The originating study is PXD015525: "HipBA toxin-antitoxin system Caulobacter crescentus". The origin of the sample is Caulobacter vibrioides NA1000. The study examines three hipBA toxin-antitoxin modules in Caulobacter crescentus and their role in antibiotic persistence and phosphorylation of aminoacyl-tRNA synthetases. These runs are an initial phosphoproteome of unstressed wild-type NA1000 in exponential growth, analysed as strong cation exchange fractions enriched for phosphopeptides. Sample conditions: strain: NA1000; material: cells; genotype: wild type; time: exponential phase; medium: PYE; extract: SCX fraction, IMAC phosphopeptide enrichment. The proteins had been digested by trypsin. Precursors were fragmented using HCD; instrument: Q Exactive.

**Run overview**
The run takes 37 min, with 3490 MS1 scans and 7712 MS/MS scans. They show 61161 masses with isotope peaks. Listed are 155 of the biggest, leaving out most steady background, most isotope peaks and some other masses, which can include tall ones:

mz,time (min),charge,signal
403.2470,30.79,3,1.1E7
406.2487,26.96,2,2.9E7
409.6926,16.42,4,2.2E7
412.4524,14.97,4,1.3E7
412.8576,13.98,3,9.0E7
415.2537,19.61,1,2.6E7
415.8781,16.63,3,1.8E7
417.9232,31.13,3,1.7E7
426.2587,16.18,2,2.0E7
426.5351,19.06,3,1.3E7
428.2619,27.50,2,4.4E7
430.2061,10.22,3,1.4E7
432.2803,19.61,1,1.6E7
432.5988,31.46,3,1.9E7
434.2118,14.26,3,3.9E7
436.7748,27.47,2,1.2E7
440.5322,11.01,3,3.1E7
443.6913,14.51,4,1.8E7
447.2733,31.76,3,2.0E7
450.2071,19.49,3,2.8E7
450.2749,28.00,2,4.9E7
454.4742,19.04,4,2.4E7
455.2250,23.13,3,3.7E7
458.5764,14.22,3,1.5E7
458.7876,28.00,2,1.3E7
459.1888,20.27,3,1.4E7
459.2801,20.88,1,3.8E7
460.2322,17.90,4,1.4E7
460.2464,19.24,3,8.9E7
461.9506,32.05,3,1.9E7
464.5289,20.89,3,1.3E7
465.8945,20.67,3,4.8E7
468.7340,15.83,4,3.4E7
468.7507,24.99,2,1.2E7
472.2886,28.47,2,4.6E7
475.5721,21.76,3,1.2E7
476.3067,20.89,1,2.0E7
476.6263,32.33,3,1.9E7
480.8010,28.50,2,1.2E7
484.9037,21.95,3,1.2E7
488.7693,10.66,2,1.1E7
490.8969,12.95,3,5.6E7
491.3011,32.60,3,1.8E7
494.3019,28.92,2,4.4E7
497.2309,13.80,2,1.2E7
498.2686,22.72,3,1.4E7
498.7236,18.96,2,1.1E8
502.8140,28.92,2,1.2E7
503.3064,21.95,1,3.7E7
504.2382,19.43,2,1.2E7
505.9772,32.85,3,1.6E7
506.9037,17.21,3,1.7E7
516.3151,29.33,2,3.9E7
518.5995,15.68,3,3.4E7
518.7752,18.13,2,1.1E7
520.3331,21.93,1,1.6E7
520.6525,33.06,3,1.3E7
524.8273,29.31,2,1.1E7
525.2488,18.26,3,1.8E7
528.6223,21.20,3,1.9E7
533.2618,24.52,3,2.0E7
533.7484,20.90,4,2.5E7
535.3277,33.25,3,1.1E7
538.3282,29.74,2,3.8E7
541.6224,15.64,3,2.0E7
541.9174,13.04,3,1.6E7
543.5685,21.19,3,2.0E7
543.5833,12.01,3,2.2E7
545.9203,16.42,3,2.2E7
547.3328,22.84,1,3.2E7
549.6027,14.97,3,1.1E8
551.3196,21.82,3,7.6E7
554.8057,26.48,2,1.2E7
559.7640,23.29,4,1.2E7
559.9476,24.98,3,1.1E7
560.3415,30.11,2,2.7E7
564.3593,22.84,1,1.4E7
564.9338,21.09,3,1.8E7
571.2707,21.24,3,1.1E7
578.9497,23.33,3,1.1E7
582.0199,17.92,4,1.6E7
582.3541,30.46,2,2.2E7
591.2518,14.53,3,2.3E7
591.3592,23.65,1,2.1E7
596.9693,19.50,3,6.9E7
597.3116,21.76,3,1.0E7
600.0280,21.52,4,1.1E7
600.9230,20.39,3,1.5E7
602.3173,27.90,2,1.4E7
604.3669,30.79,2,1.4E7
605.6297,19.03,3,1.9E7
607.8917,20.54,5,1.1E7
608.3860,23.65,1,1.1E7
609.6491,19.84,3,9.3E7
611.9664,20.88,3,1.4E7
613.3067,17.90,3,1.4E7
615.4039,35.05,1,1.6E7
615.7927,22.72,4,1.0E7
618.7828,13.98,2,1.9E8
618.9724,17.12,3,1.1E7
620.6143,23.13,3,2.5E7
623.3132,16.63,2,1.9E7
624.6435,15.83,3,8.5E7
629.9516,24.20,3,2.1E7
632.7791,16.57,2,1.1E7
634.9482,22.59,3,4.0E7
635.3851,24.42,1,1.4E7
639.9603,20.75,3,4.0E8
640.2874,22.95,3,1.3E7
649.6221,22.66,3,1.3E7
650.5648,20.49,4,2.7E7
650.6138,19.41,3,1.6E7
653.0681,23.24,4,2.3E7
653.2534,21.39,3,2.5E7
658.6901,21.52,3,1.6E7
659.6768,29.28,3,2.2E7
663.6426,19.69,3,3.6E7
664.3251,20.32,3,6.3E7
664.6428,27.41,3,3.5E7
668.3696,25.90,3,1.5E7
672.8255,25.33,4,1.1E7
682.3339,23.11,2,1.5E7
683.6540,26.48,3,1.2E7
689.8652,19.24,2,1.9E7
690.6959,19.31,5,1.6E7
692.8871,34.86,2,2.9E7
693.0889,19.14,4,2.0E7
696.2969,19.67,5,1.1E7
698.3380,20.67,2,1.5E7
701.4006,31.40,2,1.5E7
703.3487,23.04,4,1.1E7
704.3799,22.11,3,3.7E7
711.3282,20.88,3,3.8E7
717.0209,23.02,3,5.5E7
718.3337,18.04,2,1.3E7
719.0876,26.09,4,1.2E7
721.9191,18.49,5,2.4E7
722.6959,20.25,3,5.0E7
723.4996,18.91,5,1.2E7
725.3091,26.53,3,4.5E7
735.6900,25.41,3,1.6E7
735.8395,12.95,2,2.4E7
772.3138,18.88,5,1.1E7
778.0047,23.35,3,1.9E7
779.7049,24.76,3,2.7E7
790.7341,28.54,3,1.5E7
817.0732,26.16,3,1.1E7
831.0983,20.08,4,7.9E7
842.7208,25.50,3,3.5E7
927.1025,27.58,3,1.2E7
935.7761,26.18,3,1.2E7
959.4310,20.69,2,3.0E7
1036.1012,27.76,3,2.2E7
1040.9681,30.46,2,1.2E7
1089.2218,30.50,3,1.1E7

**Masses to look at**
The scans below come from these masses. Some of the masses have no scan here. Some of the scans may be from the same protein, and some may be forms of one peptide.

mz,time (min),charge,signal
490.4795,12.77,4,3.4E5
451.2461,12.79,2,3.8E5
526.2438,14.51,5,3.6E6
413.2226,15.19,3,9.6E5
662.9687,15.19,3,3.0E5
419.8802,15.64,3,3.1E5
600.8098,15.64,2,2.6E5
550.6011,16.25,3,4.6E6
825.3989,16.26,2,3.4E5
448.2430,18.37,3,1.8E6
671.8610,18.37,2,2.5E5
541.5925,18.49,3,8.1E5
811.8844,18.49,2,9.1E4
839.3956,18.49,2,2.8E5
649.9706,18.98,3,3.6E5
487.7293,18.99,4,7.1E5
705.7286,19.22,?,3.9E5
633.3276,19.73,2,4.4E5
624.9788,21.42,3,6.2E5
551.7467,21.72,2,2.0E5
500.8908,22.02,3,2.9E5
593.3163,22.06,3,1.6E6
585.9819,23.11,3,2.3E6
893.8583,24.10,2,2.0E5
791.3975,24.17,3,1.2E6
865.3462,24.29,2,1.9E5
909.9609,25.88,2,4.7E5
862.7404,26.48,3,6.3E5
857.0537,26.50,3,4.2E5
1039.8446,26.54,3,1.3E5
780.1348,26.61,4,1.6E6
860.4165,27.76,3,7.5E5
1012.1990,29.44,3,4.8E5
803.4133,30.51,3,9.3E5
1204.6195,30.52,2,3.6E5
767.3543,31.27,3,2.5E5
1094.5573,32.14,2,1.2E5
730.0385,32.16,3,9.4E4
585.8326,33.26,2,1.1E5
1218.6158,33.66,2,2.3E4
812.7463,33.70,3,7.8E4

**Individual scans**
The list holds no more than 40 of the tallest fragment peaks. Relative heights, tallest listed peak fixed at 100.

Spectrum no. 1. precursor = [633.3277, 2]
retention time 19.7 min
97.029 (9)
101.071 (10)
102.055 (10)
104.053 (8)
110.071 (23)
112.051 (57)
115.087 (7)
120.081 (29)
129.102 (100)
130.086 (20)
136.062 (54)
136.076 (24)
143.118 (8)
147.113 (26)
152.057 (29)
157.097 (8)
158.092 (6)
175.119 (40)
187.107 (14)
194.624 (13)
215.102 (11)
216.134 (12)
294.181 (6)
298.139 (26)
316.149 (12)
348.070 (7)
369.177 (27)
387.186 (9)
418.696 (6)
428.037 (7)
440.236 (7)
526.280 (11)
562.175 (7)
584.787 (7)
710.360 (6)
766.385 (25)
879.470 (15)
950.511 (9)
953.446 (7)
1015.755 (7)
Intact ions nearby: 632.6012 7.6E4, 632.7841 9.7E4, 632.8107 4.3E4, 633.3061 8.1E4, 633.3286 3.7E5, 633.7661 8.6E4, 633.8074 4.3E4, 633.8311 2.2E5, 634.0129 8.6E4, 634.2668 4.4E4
Labelled peaks: nothing assigned
Candidates, best first: unknown

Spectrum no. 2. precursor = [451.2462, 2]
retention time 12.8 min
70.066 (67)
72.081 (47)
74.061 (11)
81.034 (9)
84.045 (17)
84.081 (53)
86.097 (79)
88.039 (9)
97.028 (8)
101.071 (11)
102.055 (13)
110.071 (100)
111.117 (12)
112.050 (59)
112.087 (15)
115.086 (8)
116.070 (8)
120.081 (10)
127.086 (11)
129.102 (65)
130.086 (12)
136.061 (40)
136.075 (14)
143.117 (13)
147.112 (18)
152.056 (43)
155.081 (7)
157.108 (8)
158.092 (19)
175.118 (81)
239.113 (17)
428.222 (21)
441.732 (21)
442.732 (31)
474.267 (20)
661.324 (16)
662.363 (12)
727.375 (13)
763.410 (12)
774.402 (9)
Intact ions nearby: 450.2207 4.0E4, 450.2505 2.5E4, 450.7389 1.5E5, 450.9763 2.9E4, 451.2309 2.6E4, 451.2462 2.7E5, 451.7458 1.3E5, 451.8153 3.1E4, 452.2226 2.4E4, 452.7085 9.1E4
Labelled peaks:
imm. V: 72.081
imm. L/I: 86.097
imm. D: 88.039
imm. R-17: 112.087
y1-18: 157.108
y1-17: 158.092
y1: 175.118
b4: 428.222
parent-17^2: 442.732
y4: 474.267
b7: 727.375
Candidates, best first:
- RGVDALDR, probability 85%

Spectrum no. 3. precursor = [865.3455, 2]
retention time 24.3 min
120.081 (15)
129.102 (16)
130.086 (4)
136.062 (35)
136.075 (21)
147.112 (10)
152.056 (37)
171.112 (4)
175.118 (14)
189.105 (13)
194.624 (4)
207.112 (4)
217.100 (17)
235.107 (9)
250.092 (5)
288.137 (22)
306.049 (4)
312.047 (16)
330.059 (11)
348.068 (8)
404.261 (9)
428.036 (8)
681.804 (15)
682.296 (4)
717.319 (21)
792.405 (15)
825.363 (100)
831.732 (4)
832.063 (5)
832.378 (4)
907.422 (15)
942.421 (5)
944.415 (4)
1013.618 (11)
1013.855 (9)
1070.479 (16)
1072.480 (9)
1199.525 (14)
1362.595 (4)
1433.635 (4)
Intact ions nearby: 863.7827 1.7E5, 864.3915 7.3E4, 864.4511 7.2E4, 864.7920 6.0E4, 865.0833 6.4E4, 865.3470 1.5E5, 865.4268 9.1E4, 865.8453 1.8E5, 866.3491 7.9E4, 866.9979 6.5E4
Labelled peaks:
y1-18: 129.102
y1-17: 130.086
imm. Y: 136.075
y1: 147.112
a2: 189.105
b2: 217.100
b3: 288.137
y3: 404.261
y6: 792.405
y7: 907.422
y8: 1070.479
y9: 1199.525
Candidates, best first:
- CIAY[Phospho]EYDSWDRTK, probability 90%

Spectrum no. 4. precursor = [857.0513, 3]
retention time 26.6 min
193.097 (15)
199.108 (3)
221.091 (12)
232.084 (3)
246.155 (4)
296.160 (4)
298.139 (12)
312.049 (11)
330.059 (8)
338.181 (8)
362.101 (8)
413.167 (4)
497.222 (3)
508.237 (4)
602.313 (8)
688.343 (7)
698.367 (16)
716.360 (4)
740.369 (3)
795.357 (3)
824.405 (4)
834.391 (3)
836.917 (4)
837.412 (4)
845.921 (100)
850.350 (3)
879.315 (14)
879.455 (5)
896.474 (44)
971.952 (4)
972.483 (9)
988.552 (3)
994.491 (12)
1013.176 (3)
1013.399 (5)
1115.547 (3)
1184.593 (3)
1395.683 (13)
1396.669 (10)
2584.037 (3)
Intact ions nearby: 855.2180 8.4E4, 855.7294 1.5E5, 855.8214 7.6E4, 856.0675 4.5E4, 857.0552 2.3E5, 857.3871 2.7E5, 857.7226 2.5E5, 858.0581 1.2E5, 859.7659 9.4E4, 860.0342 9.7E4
Labelled peaks:
a2: 193.097
internal-PT: 199.108
b2: 221.091
y2: 246.155
internal-PPT: 296.160
internal-PAE: 298.139
internal-MDD: 362.101
internal-DPAE: 413.167
internal-PPTPD: 508.237
y6: 698.367
y15-18^2: 836.917
y15-17^2: 837.412
y15^2: 845.921
b8: 879.315
y8-17: 879.455
y8: 896.474
y18^2: 994.491
y12: 1395.683
Candidates, best first:
- GYMDDPAEPPTPDTWPTPFHAAR, probability 90%

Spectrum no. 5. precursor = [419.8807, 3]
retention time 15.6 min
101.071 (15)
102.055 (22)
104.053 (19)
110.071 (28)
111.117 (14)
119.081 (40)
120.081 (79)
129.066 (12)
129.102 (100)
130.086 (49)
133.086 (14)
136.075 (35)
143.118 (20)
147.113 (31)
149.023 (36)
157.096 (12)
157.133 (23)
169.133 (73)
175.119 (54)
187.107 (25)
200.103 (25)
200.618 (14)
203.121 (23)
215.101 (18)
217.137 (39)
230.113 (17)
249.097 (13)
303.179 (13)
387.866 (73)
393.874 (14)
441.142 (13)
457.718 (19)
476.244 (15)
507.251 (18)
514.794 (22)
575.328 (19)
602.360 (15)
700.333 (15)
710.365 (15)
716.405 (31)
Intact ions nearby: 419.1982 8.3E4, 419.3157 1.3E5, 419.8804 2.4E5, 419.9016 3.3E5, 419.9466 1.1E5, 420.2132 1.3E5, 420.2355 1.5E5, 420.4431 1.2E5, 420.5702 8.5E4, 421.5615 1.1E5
Labelled peaks:
imm. M: 104.053
imm. H: 110.071
y1-18: 129.102
y1-17: 130.086
y1: 147.113
y2-17: 187.107
a2: 217.137
y5-17^2: 230.113
y9^2: 457.718
y5: 476.244
y10^2: 507.251
y7: 700.333
Candidates, best first:
- LMVDVSHANSGK, probability 55%
- IMVDVSHANSGK, probability 30%

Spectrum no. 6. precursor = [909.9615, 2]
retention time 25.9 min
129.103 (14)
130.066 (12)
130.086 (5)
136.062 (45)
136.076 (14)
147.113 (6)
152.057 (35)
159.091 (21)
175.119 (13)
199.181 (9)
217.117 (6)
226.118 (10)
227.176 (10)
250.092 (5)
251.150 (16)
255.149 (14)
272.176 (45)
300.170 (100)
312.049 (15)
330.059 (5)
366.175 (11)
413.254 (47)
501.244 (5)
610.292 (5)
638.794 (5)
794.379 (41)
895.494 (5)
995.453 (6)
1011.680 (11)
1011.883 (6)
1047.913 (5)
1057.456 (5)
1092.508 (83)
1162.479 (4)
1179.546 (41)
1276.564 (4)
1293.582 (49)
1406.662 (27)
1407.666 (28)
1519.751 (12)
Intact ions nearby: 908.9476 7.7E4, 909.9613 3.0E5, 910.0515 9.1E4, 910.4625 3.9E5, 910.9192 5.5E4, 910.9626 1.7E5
Labelled peaks:
imm. Y: 136.076
imm. W: 159.091
y1: 175.119
internal-LI-28: 199.181
internal-LI: 227.176
a2: 272.176
b2: 300.170
b3: 413.254
y6: 610.292
y8: 794.379
y10: 995.453
y11: 1092.508
y12: 1179.546
y13-17: 1276.564
y13: 1293.582
y14: 1406.662
y14 iso1: 1407.666
y15: 1519.751
Candidates, best first:
- WLIINSPSNPSGGAYSR, probability 99%

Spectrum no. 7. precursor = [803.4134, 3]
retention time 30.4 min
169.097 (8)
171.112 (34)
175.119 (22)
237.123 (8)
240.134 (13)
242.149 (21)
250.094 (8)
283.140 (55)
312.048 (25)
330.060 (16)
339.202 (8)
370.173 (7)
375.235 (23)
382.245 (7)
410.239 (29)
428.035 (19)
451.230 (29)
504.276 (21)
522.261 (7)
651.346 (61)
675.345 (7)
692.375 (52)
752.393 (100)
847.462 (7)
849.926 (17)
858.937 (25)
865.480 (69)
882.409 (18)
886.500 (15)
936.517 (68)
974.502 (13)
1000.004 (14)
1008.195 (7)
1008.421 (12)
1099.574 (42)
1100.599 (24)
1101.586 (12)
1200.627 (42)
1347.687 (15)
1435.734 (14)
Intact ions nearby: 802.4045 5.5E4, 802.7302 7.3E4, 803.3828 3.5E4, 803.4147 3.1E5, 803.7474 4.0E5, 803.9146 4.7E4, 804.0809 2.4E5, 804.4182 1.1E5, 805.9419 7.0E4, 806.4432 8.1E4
Labelled peaks:
internal-AP: 169.097
b2: 171.112
y1: 175.119
internal-AAP: 240.134
b3: 242.149
internal-PGQ: 283.140
b4: 339.202
internal-PGQS: 370.173
y3: 375.235
a5: 382.245
b5: 410.239
internal-PAPGQ: 451.230
y4: 504.276
y5: 651.346
b8-17: 675.345
b8: 692.375
y6: 752.393
y7-18: 847.462
y15-18^2: 849.926
y15^2: 858.937
y7: 865.480
y8: 936.517
b11: 974.502
y18^2: 1000.004
y9: 1099.574
y10: 1200.627
y11: 1347.687
Candidates, best first:
- VAAPAPGQPGQSFTYALTFESLR, probability 99%

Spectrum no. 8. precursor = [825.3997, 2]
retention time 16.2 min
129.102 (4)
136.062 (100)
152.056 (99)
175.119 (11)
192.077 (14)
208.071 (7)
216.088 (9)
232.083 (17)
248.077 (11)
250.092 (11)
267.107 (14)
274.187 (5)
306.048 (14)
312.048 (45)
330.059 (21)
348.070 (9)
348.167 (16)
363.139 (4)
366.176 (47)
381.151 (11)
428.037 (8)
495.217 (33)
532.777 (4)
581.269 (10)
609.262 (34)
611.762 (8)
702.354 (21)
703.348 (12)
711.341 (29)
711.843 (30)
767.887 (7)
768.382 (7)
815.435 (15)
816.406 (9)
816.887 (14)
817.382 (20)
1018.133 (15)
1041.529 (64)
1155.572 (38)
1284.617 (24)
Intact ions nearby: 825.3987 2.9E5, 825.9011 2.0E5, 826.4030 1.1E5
Labelled peaks:
y1: 175.119
internal-HE: 267.107
y2: 274.187
b3-18: 348.167
internal-HEN-18: 363.139
b3: 366.176
internal-HEN: 381.151
b4: 495.217
a5: 581.269
b5: 609.262
y6: 702.354
y12^2: 711.341
y12^2 iso1: 711.843
y13^2: 767.887
y13^2 iso1: 768.382
y7: 815.435
parent-17^2: 816.887
parent-17^2 iso1: 817.382
y9: 1041.529
y10: 1155.572
y11: 1284.617
Candidates, best first:
- DIHENPELGNQEVR, probability 99%

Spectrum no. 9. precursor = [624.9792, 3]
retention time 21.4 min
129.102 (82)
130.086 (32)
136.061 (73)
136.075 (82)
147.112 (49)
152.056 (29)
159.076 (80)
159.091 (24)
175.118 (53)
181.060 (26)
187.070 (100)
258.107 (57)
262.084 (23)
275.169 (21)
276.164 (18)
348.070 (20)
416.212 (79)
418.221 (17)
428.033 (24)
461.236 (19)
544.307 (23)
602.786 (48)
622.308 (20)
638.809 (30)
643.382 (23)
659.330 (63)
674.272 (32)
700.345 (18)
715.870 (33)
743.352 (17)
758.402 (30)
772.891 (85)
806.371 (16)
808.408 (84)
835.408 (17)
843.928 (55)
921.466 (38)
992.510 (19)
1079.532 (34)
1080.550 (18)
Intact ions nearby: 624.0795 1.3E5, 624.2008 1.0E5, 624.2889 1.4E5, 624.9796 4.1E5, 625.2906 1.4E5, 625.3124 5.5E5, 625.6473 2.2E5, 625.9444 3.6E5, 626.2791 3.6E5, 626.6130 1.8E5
Labelled peaks:
y1-18: 129.102
y1-17: 130.086
imm. Y: 136.075
y1: 147.112
a2: 159.076
b2: 187.070
b3: 258.107
y3: 275.169
y11^2: 602.786
y12^2: 659.330
y13^2: 715.870
y14^2: 772.891
y15^2: 808.408
y16-17^2: 835.408
y16^2: 843.928
Candidates, best first:
- DAAANLIGRYEGETHGAK, probability 90%
Likely also present: NM[Oxidation]EGWYSAYDVKPGDK [z=3] - b2 262.084, y4 416.212, y5 544.307, y7 758.402, y8 921.466, y10 1079.532

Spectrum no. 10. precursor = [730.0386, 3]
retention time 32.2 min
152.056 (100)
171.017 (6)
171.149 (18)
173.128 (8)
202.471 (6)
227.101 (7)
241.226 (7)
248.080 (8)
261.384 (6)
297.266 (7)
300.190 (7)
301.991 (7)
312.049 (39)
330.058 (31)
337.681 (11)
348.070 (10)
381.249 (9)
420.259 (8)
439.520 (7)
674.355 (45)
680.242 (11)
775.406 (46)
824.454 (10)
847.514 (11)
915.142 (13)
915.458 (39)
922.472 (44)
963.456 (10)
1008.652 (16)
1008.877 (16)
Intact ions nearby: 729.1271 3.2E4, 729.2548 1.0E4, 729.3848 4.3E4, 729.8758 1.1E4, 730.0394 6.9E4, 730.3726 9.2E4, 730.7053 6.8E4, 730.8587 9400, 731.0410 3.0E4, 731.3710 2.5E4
Labelled peaks:
a2: 171.149
b3: 300.190
y6^2: 337.681
b4-18: 381.249
y6: 674.355
y7: 775.406
y8: 922.472
Candidates, best first:
- VVTVQGAFTESFFTPEVAMK, probability 60%

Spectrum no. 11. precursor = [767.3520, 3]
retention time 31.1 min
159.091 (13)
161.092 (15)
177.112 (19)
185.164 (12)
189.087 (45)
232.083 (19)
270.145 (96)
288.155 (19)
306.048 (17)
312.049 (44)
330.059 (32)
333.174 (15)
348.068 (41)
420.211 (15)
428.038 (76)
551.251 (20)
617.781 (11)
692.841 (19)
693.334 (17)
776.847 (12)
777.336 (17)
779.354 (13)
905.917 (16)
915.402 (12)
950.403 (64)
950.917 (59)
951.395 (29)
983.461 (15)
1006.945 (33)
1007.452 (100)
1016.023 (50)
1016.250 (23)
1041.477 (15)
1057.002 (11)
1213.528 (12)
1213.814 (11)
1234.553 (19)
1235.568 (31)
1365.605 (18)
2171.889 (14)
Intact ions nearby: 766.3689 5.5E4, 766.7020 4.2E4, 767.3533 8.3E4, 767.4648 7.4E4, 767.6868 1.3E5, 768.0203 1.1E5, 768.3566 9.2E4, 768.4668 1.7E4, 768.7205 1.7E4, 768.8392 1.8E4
Labelled peaks:
imm. W: 159.091
a2: 161.092
b2: 189.087
b3-18: 270.145
b3: 288.155
y3: 333.174
y4: 420.211
y5: 551.251
y11^2: 617.781
y7: 779.354
y16^2: 950.403
y9: 983.461
y17^2: 1006.945
y11: 1234.553
y12: 1365.605
Candidates, best first:
- TSVLANYWMHNGFLDMSGEK, probability 99%

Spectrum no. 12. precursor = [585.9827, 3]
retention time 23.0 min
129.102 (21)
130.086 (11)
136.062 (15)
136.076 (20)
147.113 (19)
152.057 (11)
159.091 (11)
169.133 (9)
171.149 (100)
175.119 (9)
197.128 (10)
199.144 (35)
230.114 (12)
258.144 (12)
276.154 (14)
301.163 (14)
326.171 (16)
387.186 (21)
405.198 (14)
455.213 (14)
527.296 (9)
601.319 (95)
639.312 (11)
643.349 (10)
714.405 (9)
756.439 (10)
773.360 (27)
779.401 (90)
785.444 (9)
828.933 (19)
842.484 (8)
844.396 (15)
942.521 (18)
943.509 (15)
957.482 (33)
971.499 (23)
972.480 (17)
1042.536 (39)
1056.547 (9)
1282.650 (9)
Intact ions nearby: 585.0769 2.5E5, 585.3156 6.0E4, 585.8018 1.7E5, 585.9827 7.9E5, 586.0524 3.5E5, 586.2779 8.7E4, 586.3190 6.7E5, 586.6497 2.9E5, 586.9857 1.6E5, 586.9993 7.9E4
Labelled peaks:
y1-18: 129.102
y1-17: 130.086
y1: 147.113
internal-PV-28: 169.133
a2: 171.149
internal-PV: 197.128
b2: 199.144
y2-18: 258.144
y2: 276.154
y5^2: 301.163
internal-PVE: 326.171
y3-18: 387.186
y3: 405.198
internal-PVEE: 455.213
y5: 601.319
y6: 714.405
y14^2: 779.401
y7: 785.444
y15^2: 828.933
a9: 943.509
b9: 971.499
b10: 1042.536
Candidates, best first:
- VVALRADMDALPVEEK, probability 99%

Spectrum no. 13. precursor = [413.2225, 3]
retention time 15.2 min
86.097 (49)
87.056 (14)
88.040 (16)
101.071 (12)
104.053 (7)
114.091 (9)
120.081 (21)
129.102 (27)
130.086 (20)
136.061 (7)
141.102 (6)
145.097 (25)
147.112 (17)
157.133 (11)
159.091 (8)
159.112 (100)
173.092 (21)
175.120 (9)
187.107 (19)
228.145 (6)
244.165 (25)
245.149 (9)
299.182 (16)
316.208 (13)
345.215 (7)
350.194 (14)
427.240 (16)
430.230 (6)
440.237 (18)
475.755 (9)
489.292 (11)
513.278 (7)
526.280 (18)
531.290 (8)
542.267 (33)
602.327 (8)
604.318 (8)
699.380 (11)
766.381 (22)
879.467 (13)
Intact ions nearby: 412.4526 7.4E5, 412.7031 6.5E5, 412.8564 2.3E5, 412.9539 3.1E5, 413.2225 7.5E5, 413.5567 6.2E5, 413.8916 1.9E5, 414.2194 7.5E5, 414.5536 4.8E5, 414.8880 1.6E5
Labelled peaks:
imm. L/I: 86.097
imm. D: 88.040
y1-18: 129.102
y1-17: 130.086
internal-TA-28: 145.097
y1: 147.112
a2: 159.112
internal-TA: 173.092
b2: 187.107
y8^2: 440.237
y9^2: 475.755
y10^2: 526.280
y7: 766.381
y8: 879.467
Candidates, best first:
- SVTAIGDRYGAK, probability 90%
Likely also present: RAAQDPAWTPK [z=3] - b2 228.145, y2 244.165, b3 299.182, y3 345.215, b4 427.240, y4 531.290, b5 542.267, y5 602.327, y6 699.380

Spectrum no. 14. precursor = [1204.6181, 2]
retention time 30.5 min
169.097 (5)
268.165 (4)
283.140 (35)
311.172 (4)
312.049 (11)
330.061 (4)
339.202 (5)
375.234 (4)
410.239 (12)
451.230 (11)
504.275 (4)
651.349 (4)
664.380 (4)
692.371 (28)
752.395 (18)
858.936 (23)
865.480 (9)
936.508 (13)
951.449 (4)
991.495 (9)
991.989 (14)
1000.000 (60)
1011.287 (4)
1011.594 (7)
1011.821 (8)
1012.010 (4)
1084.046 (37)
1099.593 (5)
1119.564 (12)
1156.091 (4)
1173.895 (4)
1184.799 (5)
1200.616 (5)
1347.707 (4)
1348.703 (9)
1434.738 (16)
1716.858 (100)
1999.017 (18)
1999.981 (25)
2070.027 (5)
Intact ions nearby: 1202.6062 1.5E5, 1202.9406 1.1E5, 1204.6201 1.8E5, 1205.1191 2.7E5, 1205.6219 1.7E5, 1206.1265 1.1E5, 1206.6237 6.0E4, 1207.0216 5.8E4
The same neutral mass as scan 7, in a different charge state and at about the same time. Shared peaks include that scan's y6, y7, y8, y9, y10, y11, y15^2 and y18^2.
Labelled peaks:
internal-AP: 169.097
internal-PGQ: 283.140
internal-AAPA: 311.172
b4: 339.202
y3: 375.234
b5: 410.239
internal-PAPGQ: 451.230
y4: 504.275
y5: 651.349
a8: 664.380
b8: 692.371
y6: 752.395
y15^2: 858.936
y7: 865.480
y8: 936.508
y18-17^2: 991.495
y18-17^2 iso1: 991.989
y18^2: 1000.000
y20^2: 1084.046
y9: 1099.593
y21^2: 1119.564
y10: 1200.616
y11: 1347.707
y12: 1434.738
y15: 1716.858
y18: 1999.017
y19: 2070.027
Candidates, best first:
- VAAPAPGQPGQSFTYALTFESLR, probability 99%

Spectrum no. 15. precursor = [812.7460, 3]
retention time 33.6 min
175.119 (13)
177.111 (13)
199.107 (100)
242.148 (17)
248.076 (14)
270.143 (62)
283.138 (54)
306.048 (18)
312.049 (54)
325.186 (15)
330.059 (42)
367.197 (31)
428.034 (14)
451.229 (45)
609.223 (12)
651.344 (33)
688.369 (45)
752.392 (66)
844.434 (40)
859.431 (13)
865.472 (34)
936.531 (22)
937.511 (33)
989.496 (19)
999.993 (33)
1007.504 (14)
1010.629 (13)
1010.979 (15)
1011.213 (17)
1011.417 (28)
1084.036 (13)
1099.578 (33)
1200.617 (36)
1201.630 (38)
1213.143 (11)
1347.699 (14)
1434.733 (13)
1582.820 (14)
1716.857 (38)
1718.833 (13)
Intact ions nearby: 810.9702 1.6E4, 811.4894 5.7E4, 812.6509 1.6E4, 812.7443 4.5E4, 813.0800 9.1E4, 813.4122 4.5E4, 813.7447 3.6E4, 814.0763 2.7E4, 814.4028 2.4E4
Relative to scan 14, the neutral mass is about 27.99 Da heavier. Shared peaks include scan 14's y7, y9, y10, y11, y12, y15, y18^2 and y20^2. Moved by the same mass: that scan's b4 to 367.197.
Labelled peaks:
y1: 175.119
b2: 199.107
a3: 242.148
b3: 270.143
internal-PGQ: 283.138
b4: 367.197
internal-PAPGQ: 451.229
y5: 651.344
y6: 752.392
y7: 865.472
y8: 936.531
y18^2: 999.993
y20^2: 1084.036
y9: 1099.578
y10: 1200.617
y10 iso1: 1201.630
y11: 1347.699
y12: 1434.733
y15: 1716.857
Candidates, best first:
- [Formyl]-VAAPAPGQPGQSFTYALTFESLR, probability 90%

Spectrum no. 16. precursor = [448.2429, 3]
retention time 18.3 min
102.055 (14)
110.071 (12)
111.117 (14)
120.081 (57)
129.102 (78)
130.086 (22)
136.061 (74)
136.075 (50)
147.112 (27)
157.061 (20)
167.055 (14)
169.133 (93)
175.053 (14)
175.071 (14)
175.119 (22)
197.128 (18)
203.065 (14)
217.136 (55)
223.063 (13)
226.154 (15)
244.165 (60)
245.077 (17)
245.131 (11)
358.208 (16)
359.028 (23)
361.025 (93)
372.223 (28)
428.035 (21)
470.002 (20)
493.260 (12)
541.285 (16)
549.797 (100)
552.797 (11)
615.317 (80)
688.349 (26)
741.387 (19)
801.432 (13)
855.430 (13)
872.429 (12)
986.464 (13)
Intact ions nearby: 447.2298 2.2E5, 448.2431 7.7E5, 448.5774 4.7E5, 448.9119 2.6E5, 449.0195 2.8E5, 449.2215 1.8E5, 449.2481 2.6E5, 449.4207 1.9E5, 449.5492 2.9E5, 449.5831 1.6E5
Labelled peaks:
y1-18: 129.102
y1-17: 130.086
y1: 147.112
a2: 217.136
y2-18: 226.154
y2: 244.165
b2: 245.131
y3: 358.208
b9^2: 493.260
y10^2: 549.797
y11^2: 615.317
Candidates, best first:
- LMIRDGALDNPK, probability 90%

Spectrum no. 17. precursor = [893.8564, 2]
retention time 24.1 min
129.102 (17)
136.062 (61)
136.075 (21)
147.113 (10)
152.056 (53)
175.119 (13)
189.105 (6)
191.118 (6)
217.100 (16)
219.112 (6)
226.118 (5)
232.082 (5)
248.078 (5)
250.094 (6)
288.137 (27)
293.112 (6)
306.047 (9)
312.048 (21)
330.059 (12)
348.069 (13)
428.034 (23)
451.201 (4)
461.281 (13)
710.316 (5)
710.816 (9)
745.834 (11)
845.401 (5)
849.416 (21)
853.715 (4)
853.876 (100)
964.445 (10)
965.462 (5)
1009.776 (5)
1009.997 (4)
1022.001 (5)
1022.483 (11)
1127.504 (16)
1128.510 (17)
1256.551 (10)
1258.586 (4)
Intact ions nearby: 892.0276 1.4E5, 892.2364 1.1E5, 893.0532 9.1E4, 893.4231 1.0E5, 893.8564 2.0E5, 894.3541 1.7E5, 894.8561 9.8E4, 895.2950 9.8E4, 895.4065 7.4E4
Against scan 3, the neutral mass is about 57.02 Da heavier. Shared peaks include that scan's b2 and b3. Moved by the same mass: scan 3's y3 to 461.281 (y4 here), y6 to 849.416 (y7 here), y7 to 964.445 (y8 here), y8 to 1127.504 (y9 here), y9 to 1256.551 (y10 here).
Labelled peaks:
imm. Y: 136.075
a2: 189.105
b2: 217.100
b3: 288.137
y4: 461.281
y7: 849.416
y8: 964.445
y9: 1127.504
y9 iso1: 1128.510
y10: 1256.551
Candidates, best first:
- CIAY[Phospho]EYDSWDRTKG, probability 90%

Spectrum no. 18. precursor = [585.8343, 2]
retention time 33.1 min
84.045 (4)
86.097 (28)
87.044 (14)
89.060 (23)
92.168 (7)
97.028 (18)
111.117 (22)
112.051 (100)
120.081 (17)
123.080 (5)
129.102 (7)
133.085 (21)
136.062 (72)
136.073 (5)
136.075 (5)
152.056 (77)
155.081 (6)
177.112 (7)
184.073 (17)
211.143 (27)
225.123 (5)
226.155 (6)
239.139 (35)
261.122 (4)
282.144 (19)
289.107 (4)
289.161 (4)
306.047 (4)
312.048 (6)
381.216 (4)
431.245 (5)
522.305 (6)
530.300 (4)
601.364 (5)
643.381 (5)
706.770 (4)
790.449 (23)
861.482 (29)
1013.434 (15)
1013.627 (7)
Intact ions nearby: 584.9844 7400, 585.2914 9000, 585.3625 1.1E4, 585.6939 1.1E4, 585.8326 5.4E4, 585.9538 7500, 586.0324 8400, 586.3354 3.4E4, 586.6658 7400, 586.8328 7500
Labelled peaks:
imm. Q-17: 84.045
imm. L/I: 86.097
imm. F: 120.081
b2: 225.123
b3: 282.144
y3: 289.161
b4: 381.216
y10^2: 522.305
y5: 530.300
y6: 643.381
y7: 790.449
Candidates, best first:
- [Formyl]-VPGVFIQLGGR, probability 70%

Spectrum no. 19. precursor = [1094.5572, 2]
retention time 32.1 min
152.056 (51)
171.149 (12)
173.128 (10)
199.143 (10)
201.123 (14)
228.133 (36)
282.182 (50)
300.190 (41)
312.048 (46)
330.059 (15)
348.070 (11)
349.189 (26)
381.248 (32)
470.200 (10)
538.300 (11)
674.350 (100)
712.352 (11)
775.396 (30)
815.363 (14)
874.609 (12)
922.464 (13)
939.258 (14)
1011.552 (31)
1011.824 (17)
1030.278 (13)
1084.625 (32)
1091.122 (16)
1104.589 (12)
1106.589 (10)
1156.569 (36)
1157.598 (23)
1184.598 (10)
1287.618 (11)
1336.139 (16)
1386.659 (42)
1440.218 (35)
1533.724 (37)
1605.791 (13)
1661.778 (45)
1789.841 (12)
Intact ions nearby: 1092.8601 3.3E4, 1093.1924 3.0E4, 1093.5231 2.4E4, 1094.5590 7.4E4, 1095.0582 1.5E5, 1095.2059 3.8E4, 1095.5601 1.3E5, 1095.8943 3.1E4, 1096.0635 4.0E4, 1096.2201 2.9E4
Labelled peaks:
a2: 171.149
internal-VT-28: 173.128
b2: 199.143
internal-VT: 201.123
internal-VQ: 228.133
b3-18: 282.182
b3: 300.190
y3: 349.189
b4-18: 381.248
y6: 674.350
y7: 775.396
y8: 922.464
y10: 1156.569
y12: 1386.659
y13: 1533.724
y15: 1661.778
y16: 1789.841
Candidates, best first:
- VVTVQGAFTESFFTPEVAMK, probability 99%

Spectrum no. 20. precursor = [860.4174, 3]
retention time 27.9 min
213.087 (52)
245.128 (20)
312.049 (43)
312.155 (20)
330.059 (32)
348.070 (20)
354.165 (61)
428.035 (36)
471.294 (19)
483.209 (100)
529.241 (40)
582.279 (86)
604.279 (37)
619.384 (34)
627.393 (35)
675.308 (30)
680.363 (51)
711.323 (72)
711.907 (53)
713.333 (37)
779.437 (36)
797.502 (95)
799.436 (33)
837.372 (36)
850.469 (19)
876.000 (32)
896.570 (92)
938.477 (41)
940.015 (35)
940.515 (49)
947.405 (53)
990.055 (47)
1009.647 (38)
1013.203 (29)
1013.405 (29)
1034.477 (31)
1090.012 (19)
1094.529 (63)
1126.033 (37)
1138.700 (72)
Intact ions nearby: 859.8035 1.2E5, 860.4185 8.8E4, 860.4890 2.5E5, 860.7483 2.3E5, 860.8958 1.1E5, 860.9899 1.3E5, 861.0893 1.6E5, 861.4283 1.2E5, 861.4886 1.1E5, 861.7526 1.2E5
Labelled peaks:
b2-18: 213.087
b3-18: 312.155
y6: 680.363
y7: 779.437
y8: 850.469
y10: 1094.529
Candidates, best first:
- ETVPVNHSPYFDVDEAVFETGVK, probability 60%

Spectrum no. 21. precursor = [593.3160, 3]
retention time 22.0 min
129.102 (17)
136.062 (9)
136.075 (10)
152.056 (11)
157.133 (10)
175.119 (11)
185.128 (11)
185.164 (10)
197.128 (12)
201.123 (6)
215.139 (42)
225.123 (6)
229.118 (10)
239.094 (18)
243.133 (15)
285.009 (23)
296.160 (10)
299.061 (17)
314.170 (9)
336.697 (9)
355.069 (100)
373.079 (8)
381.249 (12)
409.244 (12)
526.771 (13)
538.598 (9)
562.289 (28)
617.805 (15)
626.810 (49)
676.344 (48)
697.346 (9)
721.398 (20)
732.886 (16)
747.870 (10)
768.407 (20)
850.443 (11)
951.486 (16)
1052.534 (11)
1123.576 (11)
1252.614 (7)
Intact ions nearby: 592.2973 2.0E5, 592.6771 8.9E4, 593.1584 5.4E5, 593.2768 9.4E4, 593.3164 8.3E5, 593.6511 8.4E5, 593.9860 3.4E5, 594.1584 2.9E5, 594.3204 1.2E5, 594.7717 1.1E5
Labelled peaks:
imm. Y: 136.075
internal-LA-28: 157.133
y1: 175.119
internal-LA: 185.128
internal-VE-28: 201.123
a2: 215.139
b2-18: 225.123
internal-VE: 229.118
b2: 243.133
b3-18: 296.160
b3: 314.170
b4-18: 409.244
y9^2: 526.771
y10^2: 562.289
y11-18^2: 617.805
y11^2: 626.810
y12^2: 676.344
y6: 721.398
y13^2: 732.886
y14^2: 768.407
y7: 850.443
y8: 951.486
y9: 1052.534
y10: 1123.576
y11: 1252.614
Candidates, best first:
- ELALVEATTEKPGTYR, probability 99%

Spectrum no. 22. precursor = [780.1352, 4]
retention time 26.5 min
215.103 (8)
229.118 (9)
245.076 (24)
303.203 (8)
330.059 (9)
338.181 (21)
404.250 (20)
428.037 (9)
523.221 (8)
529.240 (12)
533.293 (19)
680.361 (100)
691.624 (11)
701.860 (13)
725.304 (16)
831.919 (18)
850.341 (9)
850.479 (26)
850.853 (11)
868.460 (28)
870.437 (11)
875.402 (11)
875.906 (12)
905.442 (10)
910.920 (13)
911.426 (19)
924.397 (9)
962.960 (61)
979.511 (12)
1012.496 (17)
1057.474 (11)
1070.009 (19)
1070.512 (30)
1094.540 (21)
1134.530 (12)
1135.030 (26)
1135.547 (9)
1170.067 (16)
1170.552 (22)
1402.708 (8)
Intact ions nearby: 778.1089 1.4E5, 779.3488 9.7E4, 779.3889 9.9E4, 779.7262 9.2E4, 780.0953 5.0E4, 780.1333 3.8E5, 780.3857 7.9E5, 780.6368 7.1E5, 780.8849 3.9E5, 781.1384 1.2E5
Labelled peaks:
internal-DV: 215.103
internal-DE: 245.076
y3: 303.203
y4: 404.250
internal-PYFD: 523.221
y5: 533.293
y6: 680.361
b13^2: 701.860
b15^2: 831.919
y8: 850.479
b8: 868.460
b16^2: 905.442
b17^2: 962.960
y9: 979.511
b18^2: 1012.496
b19^2: 1070.009
b19^2 iso1: 1070.512
y10: 1094.540
b20^2: 1134.530
b20^2 iso1: 1135.030
b21^2: 1170.067
b13: 1402.708
Candidates, best first:
- ADVPRETVPVNHSPYFDVDEAVFETGVK, probability 90%

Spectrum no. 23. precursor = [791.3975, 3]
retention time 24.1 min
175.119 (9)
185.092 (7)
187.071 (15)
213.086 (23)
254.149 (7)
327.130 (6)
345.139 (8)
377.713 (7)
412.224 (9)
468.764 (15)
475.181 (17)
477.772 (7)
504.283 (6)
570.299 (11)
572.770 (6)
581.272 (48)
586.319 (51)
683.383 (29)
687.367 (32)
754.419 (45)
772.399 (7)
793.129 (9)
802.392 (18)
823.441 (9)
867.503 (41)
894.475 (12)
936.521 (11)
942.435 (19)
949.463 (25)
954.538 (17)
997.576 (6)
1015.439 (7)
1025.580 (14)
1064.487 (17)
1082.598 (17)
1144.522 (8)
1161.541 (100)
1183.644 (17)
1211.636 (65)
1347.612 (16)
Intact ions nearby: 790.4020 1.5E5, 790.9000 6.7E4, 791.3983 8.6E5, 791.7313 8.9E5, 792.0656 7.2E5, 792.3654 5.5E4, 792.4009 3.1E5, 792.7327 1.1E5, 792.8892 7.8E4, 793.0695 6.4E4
Labelled peaks:
internal-PD-28: 185.092
internal-GE: 187.071
internal-PD: 213.086
internal-PDN: 327.130
internal-SAGE: 345.139
b8^2: 377.713
b10-18^2: 468.764
internal-PDFD: 475.181
b10^2: 477.772
b11-18^2: 504.283
b6: 570.299
y10^2: 581.272
y5: 586.319
b7: 683.383
y6: 687.367
b8: 754.419
y7: 802.392
b9: 867.503
b10-18: 936.521
y8: 949.463
b10: 954.538
a11: 997.576
b11: 1025.580
y9: 1064.487
b12: 1082.598
y10-17: 1144.522
y10: 1161.541
a13: 1183.644
b13: 1211.636
y12: 1347.612
Candidates, best first:
- AAGRDVIALSAGEPDFDTPDNIK, probability 99%

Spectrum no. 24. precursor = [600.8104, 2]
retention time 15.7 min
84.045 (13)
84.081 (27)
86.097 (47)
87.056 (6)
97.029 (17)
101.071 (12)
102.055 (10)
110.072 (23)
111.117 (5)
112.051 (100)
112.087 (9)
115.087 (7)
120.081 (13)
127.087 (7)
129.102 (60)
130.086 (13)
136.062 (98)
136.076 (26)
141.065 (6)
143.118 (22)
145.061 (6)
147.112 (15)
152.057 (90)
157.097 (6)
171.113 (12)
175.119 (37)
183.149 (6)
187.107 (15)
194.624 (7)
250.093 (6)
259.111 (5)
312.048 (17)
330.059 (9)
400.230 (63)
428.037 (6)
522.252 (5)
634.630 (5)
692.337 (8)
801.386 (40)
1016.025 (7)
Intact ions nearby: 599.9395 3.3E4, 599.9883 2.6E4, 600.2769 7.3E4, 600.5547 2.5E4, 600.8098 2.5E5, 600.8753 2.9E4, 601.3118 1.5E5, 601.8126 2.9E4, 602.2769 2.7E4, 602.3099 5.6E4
Labelled peaks:
imm. Q-17: 84.045
imm. Q: 101.071
imm. R-17: 112.087
imm. F: 120.081
y1: 175.119
y3: 400.230
b7: 801.386
Candidates, best first:
- RDFVPADPQR, probability 60%

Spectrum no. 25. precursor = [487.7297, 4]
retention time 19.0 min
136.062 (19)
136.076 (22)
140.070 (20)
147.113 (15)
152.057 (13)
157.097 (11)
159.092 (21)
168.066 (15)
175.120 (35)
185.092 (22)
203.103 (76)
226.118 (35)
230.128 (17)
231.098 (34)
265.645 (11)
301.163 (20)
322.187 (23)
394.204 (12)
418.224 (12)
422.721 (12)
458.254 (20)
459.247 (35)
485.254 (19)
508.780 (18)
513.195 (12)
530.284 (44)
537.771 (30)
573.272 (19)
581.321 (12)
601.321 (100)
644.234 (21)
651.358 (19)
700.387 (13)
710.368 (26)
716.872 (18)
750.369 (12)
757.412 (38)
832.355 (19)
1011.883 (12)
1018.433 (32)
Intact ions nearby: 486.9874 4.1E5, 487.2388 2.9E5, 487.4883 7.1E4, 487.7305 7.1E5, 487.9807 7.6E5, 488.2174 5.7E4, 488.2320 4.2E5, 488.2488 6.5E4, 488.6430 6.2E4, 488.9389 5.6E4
Labelled peaks:
internal-GV: 157.097
y1: 175.120
a2: 203.103
y3^2: 230.128
b2: 231.098
y4^2: 265.645
y5^2: 301.163
y2: 322.187
y3: 459.247
y4: 530.284
y15^3: 573.272
y5: 601.321
y6: 700.387
y13^2: 750.369
y7: 757.412
Candidates, best first:
- TESMDRVNEEGVAAHFR, probability 99%

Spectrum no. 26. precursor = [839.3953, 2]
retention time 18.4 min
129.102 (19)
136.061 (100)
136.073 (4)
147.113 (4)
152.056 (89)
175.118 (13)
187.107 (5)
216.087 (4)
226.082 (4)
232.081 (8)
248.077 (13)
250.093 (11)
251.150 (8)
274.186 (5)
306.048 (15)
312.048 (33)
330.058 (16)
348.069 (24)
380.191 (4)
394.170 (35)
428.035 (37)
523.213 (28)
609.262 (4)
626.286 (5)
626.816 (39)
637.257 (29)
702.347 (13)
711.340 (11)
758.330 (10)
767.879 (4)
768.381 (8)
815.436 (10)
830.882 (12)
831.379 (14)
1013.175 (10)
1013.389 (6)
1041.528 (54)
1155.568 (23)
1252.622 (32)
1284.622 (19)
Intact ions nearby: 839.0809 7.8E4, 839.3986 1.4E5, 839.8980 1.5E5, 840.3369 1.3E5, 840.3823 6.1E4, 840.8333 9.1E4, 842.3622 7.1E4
Compared with scan 8, the neutral mass is about 27.99 Da heavier. The peaks in common include scan 8's y2, y6, y7, y9, y10, y11, y12^2 and y13^2. Shifted by that mass: scan 8's b3 to 394.170, b4 to 523.213, b5 to 637.257.
Labelled peaks:
y1: 175.118
y2: 274.186
internal-IHE: 380.191
b3: 394.170
b4: 523.213
a5: 609.262
b5: 637.257
y6: 702.347
y12^2: 711.340
y13^2: 767.879
y7: 815.436
parent-17^2: 830.882
parent-17^2 iso1: 831.379
y9: 1041.528
y10: 1155.568
y11: 1284.622
Candidates, best first:
- [Formyl]-DIHENPELGNQEVR, probability 80%

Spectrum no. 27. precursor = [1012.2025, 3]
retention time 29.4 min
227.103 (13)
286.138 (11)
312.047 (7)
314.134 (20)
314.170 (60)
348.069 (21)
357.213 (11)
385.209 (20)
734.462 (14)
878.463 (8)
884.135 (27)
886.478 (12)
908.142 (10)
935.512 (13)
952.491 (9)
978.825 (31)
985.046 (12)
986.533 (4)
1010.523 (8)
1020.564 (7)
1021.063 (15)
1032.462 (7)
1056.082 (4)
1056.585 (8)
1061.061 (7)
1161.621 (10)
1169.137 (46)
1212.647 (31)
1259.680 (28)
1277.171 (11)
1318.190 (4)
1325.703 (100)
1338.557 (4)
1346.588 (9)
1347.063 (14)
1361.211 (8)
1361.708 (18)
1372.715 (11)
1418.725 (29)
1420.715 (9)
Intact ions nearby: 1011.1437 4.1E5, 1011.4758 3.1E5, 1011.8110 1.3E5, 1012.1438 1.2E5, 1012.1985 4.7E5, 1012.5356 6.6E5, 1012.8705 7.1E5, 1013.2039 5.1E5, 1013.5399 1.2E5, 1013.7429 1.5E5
Labelled peaks:
internal-PE: 227.103
internal-VDA: 286.138
internal-PES: 314.134
b3: 314.170
a4: 357.213
b4: 385.209
y6: 734.462
y16^2: 935.512
y17^2: 985.046
y18^2: 1020.564
y18^2 iso1: 1021.063
y19^2: 1056.082
y19^2 iso1: 1056.585
y10: 1161.621
y21^2: 1169.137
y22^2: 1212.647
y23^2: 1277.171
y24^2: 1325.703
y25^2: 1361.211
y25^2 iso1: 1361.708
y12: 1372.715
y26^2: 1418.725
Candidates, best first:
- VVDAPESPEAAVLERVPNPQSDVLYLAR, probability 90%

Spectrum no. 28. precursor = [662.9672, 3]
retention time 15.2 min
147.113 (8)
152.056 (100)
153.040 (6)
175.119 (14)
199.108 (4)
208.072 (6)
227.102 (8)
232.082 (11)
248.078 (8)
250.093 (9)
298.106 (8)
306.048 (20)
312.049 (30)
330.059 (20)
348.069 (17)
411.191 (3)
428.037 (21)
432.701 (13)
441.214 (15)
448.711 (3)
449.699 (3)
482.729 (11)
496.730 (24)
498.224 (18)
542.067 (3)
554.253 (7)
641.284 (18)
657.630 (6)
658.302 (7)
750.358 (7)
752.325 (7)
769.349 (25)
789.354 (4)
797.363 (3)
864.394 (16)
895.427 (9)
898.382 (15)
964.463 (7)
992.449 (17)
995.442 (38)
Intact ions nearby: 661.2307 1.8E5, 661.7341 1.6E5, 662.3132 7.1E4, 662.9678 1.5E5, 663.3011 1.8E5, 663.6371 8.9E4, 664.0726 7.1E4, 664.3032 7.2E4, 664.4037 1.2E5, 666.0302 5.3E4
Labelled peaks:
y1: 175.119
b7^2: 432.701
y7^2: 449.699
b8^2: 496.730
y8^2: 498.224
y4: 554.253
y5: 641.284
b6: 750.358
y6-17: 752.325
y6: 769.349
y13^2: 797.363
b7: 864.394
y7: 898.382
a8: 964.463
b8: 992.449
y8: 995.442
Candidates, best first:
- [Formyl]-DLHRAENQPEQSYSER, probability 85%

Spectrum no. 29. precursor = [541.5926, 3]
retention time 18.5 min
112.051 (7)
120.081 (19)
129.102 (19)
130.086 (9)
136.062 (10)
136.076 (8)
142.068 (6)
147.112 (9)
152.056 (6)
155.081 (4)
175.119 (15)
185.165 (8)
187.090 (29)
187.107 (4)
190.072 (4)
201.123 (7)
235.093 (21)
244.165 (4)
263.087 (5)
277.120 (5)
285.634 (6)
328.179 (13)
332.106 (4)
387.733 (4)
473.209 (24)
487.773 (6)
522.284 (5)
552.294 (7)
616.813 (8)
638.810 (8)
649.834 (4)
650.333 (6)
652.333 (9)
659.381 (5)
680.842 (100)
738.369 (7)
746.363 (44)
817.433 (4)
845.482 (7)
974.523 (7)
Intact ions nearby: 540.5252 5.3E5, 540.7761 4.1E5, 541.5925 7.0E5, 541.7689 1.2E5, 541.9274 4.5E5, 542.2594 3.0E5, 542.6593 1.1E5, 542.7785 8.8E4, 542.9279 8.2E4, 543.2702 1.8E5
Labelled peaks:
y1: 175.119
internal-VS: 187.107
a2: 235.093
b2: 263.087
y7^2: 387.733
y9^2: 487.773
y10^2: 552.294
y11^2: 616.813
y12^2: 652.333
y13^2: 680.842
y14^2: 746.363
Candidates, best first:
- MMGAEEAERSGLVSR, probability 99%

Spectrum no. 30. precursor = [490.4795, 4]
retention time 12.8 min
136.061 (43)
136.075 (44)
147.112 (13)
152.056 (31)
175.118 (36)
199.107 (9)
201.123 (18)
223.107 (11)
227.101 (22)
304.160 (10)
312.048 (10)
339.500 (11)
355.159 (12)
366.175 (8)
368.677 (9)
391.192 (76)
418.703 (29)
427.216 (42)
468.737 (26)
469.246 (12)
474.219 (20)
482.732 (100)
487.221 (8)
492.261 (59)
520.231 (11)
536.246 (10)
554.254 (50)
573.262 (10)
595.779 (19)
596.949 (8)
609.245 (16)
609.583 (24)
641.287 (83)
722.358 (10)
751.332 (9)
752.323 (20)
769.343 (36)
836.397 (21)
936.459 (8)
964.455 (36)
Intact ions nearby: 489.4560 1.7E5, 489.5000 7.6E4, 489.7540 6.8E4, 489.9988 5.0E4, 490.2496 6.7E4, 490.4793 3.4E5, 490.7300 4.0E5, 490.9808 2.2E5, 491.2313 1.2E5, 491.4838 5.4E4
Compared with scan 28, the neutral mass is about 27.99 Da lighter. Recurring here: that scan's y1, y4, y5 and y6. Shifted by that mass, divided by the ion's charge: that scan's b6 to 722.358, b7 to 836.397, b7^2 to 418.703, b8 to 964.455, b8^2 to 482.732.
Labelled peaks:
imm. Y: 136.075
y1: 175.118
internal-PE-28: 199.107
a2: 201.123
internal-PE: 227.101
y2: 304.160
internal-QPE: 355.159
b3: 366.175
y3: 391.192
b7^2: 418.703
b8-17^2: 474.219
b8^2: 482.732
y4-18: 536.246
y4: 554.254
b10^2: 595.779
y5: 641.287
b6: 722.358
y6-18: 751.332
y6-17: 752.323
y6: 769.343
b7: 836.397
a8: 936.459
b8: 964.455
Candidates, best first:
- DLHRAENQPEQSYSER, probability 99%

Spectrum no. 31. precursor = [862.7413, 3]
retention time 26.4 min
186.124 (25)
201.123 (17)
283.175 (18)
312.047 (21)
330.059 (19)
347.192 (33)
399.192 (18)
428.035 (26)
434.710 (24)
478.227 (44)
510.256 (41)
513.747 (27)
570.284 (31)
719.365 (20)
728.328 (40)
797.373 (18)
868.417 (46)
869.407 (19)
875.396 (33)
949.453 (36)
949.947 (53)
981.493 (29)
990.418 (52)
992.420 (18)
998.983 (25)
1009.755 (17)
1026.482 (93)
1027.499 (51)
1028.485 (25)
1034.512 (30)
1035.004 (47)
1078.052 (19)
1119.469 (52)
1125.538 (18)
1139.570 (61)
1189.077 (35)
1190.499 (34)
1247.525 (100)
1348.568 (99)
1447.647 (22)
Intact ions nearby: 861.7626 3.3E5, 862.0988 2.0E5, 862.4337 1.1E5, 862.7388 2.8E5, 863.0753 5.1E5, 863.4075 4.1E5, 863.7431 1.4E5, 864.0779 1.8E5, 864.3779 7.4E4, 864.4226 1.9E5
Labelled peaks:
internal-GK: 186.124
internal-VT: 201.123
internal-PGK: 283.175
y3: 347.192
b10^2: 478.227
y4: 510.256
b11^2: 513.747
b12^2: 570.284
y6: 728.328
y7: 875.396
y8: 990.418
b11: 1026.482
y9: 1119.469
b12: 1139.570
y10: 1190.499
y11: 1247.525
y12: 1348.568
y13: 1447.647
Candidates, best first:
- ASPGKVDDNAALVTGAEDFSMYAEK, probability 99%

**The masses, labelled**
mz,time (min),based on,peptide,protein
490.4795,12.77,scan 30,DLHRAENQPEQSYSER,CarD-family transcriptional regulator (A0A0H3C7K7)
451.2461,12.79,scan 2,RGVDALDR,chorismate mutase (A0A0H3C6N4)
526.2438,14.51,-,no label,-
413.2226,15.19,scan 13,SVTAIGDRYGAK,N-acyl-L-amino acid amidohydrolase (A0A0H3C9C6)
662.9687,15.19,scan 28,[Formyl]-DLHRAENQPEQSYSER,CarD-family transcriptional regulator (A0A0H3C7K7)
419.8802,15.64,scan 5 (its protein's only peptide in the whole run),LMVDVSHANSGK (I or L uncertain),Phospho-2-dehydro-3-deoxyheptonate aldolase (A0A0H3C6M7) (rests on one peptide)
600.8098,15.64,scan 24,RDFVPADPQR (uncertain),"cysS, if the peptide is right"
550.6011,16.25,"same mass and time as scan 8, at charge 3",DIHENPELGNQEVR,N-acyl-L-amino acid amidohydrolase (A0A0H3C9C6)
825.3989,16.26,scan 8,DIHENPELGNQEVR,N-acyl-L-amino acid amidohydrolase (A0A0H3C9C6)
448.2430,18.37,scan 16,LMIRDGALDNPK,N-acyl-L-amino acid amidohydrolase (A0A0H3C9C6)
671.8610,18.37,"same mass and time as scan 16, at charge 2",LMIRDGALDNPK,N-acyl-L-amino acid amidohydrolase (A0A0H3C9C6)
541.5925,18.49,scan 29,MMGAEEAERSGLVSR,enoyl-CoA hydratase (A0A0H3C490)
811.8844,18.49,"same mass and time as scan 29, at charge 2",MMGAEEAERSGLVSR,enoyl-CoA hydratase (A0A0H3C490)
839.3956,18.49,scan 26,[Formyl]-DIHENPELGNQEVR (uncertain),"N-acyl-L-amino acid amidohydrolase (A0A0H3C9C6), if the peptide is right"
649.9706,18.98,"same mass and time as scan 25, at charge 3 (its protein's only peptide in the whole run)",TESMDRVNEEGVAAHFR,spoT (rests on one peptide)
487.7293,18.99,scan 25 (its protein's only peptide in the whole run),TESMDRVNEEGVAAHFR,spoT (rests on one peptide)
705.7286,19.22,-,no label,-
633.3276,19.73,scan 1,no label,-
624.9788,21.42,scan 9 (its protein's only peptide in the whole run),DAAANLIGRYEGETHGAK,N-carbamoyl-L-amino acid hydrolase (A0A0H3CAG9) (rests on one peptide)
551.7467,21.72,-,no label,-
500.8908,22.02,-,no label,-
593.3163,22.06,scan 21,ELALVEATTEKPGTYR,"ABC transporter, periplasmic component (A0A0H3C9E9)"
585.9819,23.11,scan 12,VVALRADMDALPVEEK,N-acyl-L-amino acid amidohydrolase (A0A0H3C9C6)
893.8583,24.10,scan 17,CIAY[Phospho]EYDSWDRTKG,chorismate mutase (A0A0H3C6N4)
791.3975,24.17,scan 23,AAGRDVIALSAGEPDFDTPDNIK,Aminotransferase (A0A0H3C8I0)
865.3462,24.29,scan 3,CIAY[Phospho]EYDSWDRTK,chorismate mutase (A0A0H3C6N4)
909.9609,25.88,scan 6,WLIINSPSNPSGGAYSR,Aminotransferase (A0A0H3C8I0)
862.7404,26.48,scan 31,ASPGKVDDNAALVTGAEDFSMYAEK,N-acyl-L-amino acid amidohydrolase (A0A0H3C9C6)
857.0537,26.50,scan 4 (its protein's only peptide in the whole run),GYMDDPAEPPTPDTWPTPFHAAR,N-formylglutamate deformylase (A0A0H3C694) (rests on one peptide)
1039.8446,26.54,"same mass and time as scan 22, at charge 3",ADVPRETVPVNHSPYFDVDEAVFETGVK,N-acyl-L-amino acid amidohydrolase (A0A0H3C9C6)
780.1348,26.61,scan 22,ADVPRETVPVNHSPYFDVDEAVFETGVK,N-acyl-L-amino acid amidohydrolase (A0A0H3C9C6)
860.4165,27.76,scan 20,ETVPVNHSPYFDVDEAVFETGVK (uncertain),"N-acyl-L-amino acid amidohydrolase (A0A0H3C9C6), if the peptide is right"
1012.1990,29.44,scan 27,VVDAPESPEAAVLERVPNPQSDVLYLAR,queF
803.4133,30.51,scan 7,VAAPAPGQPGQSFTYALTFESLR,"ABC transporter, periplasmic component (A0A0H3C9E9)"
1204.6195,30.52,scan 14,VAAPAPGQPGQSFTYALTFESLR,"ABC transporter, periplasmic component (A0A0H3C9E9)"
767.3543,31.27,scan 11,TSVLANYWMHNGFLDMSGEK,cysS
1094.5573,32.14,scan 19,VVTVQGAFTESFFTPEVAMK,"ABC transporter, periplasmic component (A0A0H3C9E9)"
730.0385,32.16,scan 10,VVTVQGAFTESFFTPEVAMK (uncertain),"ABC transporter, periplasmic component (A0A0H3C9E9), if the peptide is right"
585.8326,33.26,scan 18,[Formyl]-VPGVFIQLGGR (uncertain),"N-acyl-L-amino acid amidohydrolase (A0A0H3C9C6), if the peptide is right"
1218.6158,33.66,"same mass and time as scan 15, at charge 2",[Formyl]-VAAPAPGQPGQSFTYALTFESLR,"ABC transporter, periplasmic component (A0A0H3C9E9)"
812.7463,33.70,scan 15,[Formyl]-VAAPAPGQPGQSFTYALTFESLR,"ABC transporter, periplasmic component (A0A0H3C9E9)"

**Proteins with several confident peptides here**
- Scans 2, 3 and 17: 3 peptides of chorismate mutase (CCNA_01173, A0A0H3C6N4). These scans cover residues 25-32 and 96-109 of its 109 residues.
- Scans 6 and 23: 2 peptides of Aminotransferase (CCNA_01603, A0A0H3C8I0). These scans cover residues 28-50 and 167-183 of its 400 residues.
- Scans 7, 14, 15, 19 and 21: 3 peptides of ABC transporter, periplasmic component (CCNA_02275, A0A0H3C9E9). These scans cover residues 42-61, 84-99 and 239-261 of its 261 residues. Scan 10 may belong here too.
- Scans 8, 12, 13, 16, 22 and 31: 6 peptides of N-acyl-L-amino acid amidohydrolase (CCNA_02540, A0A0H3C9C6). These scans cover residues 46-59, 96-111, 183-194, 315-326, 355-379 and 392-419 of its 432 residues. Scans 18, 20 and 26 may belong here too.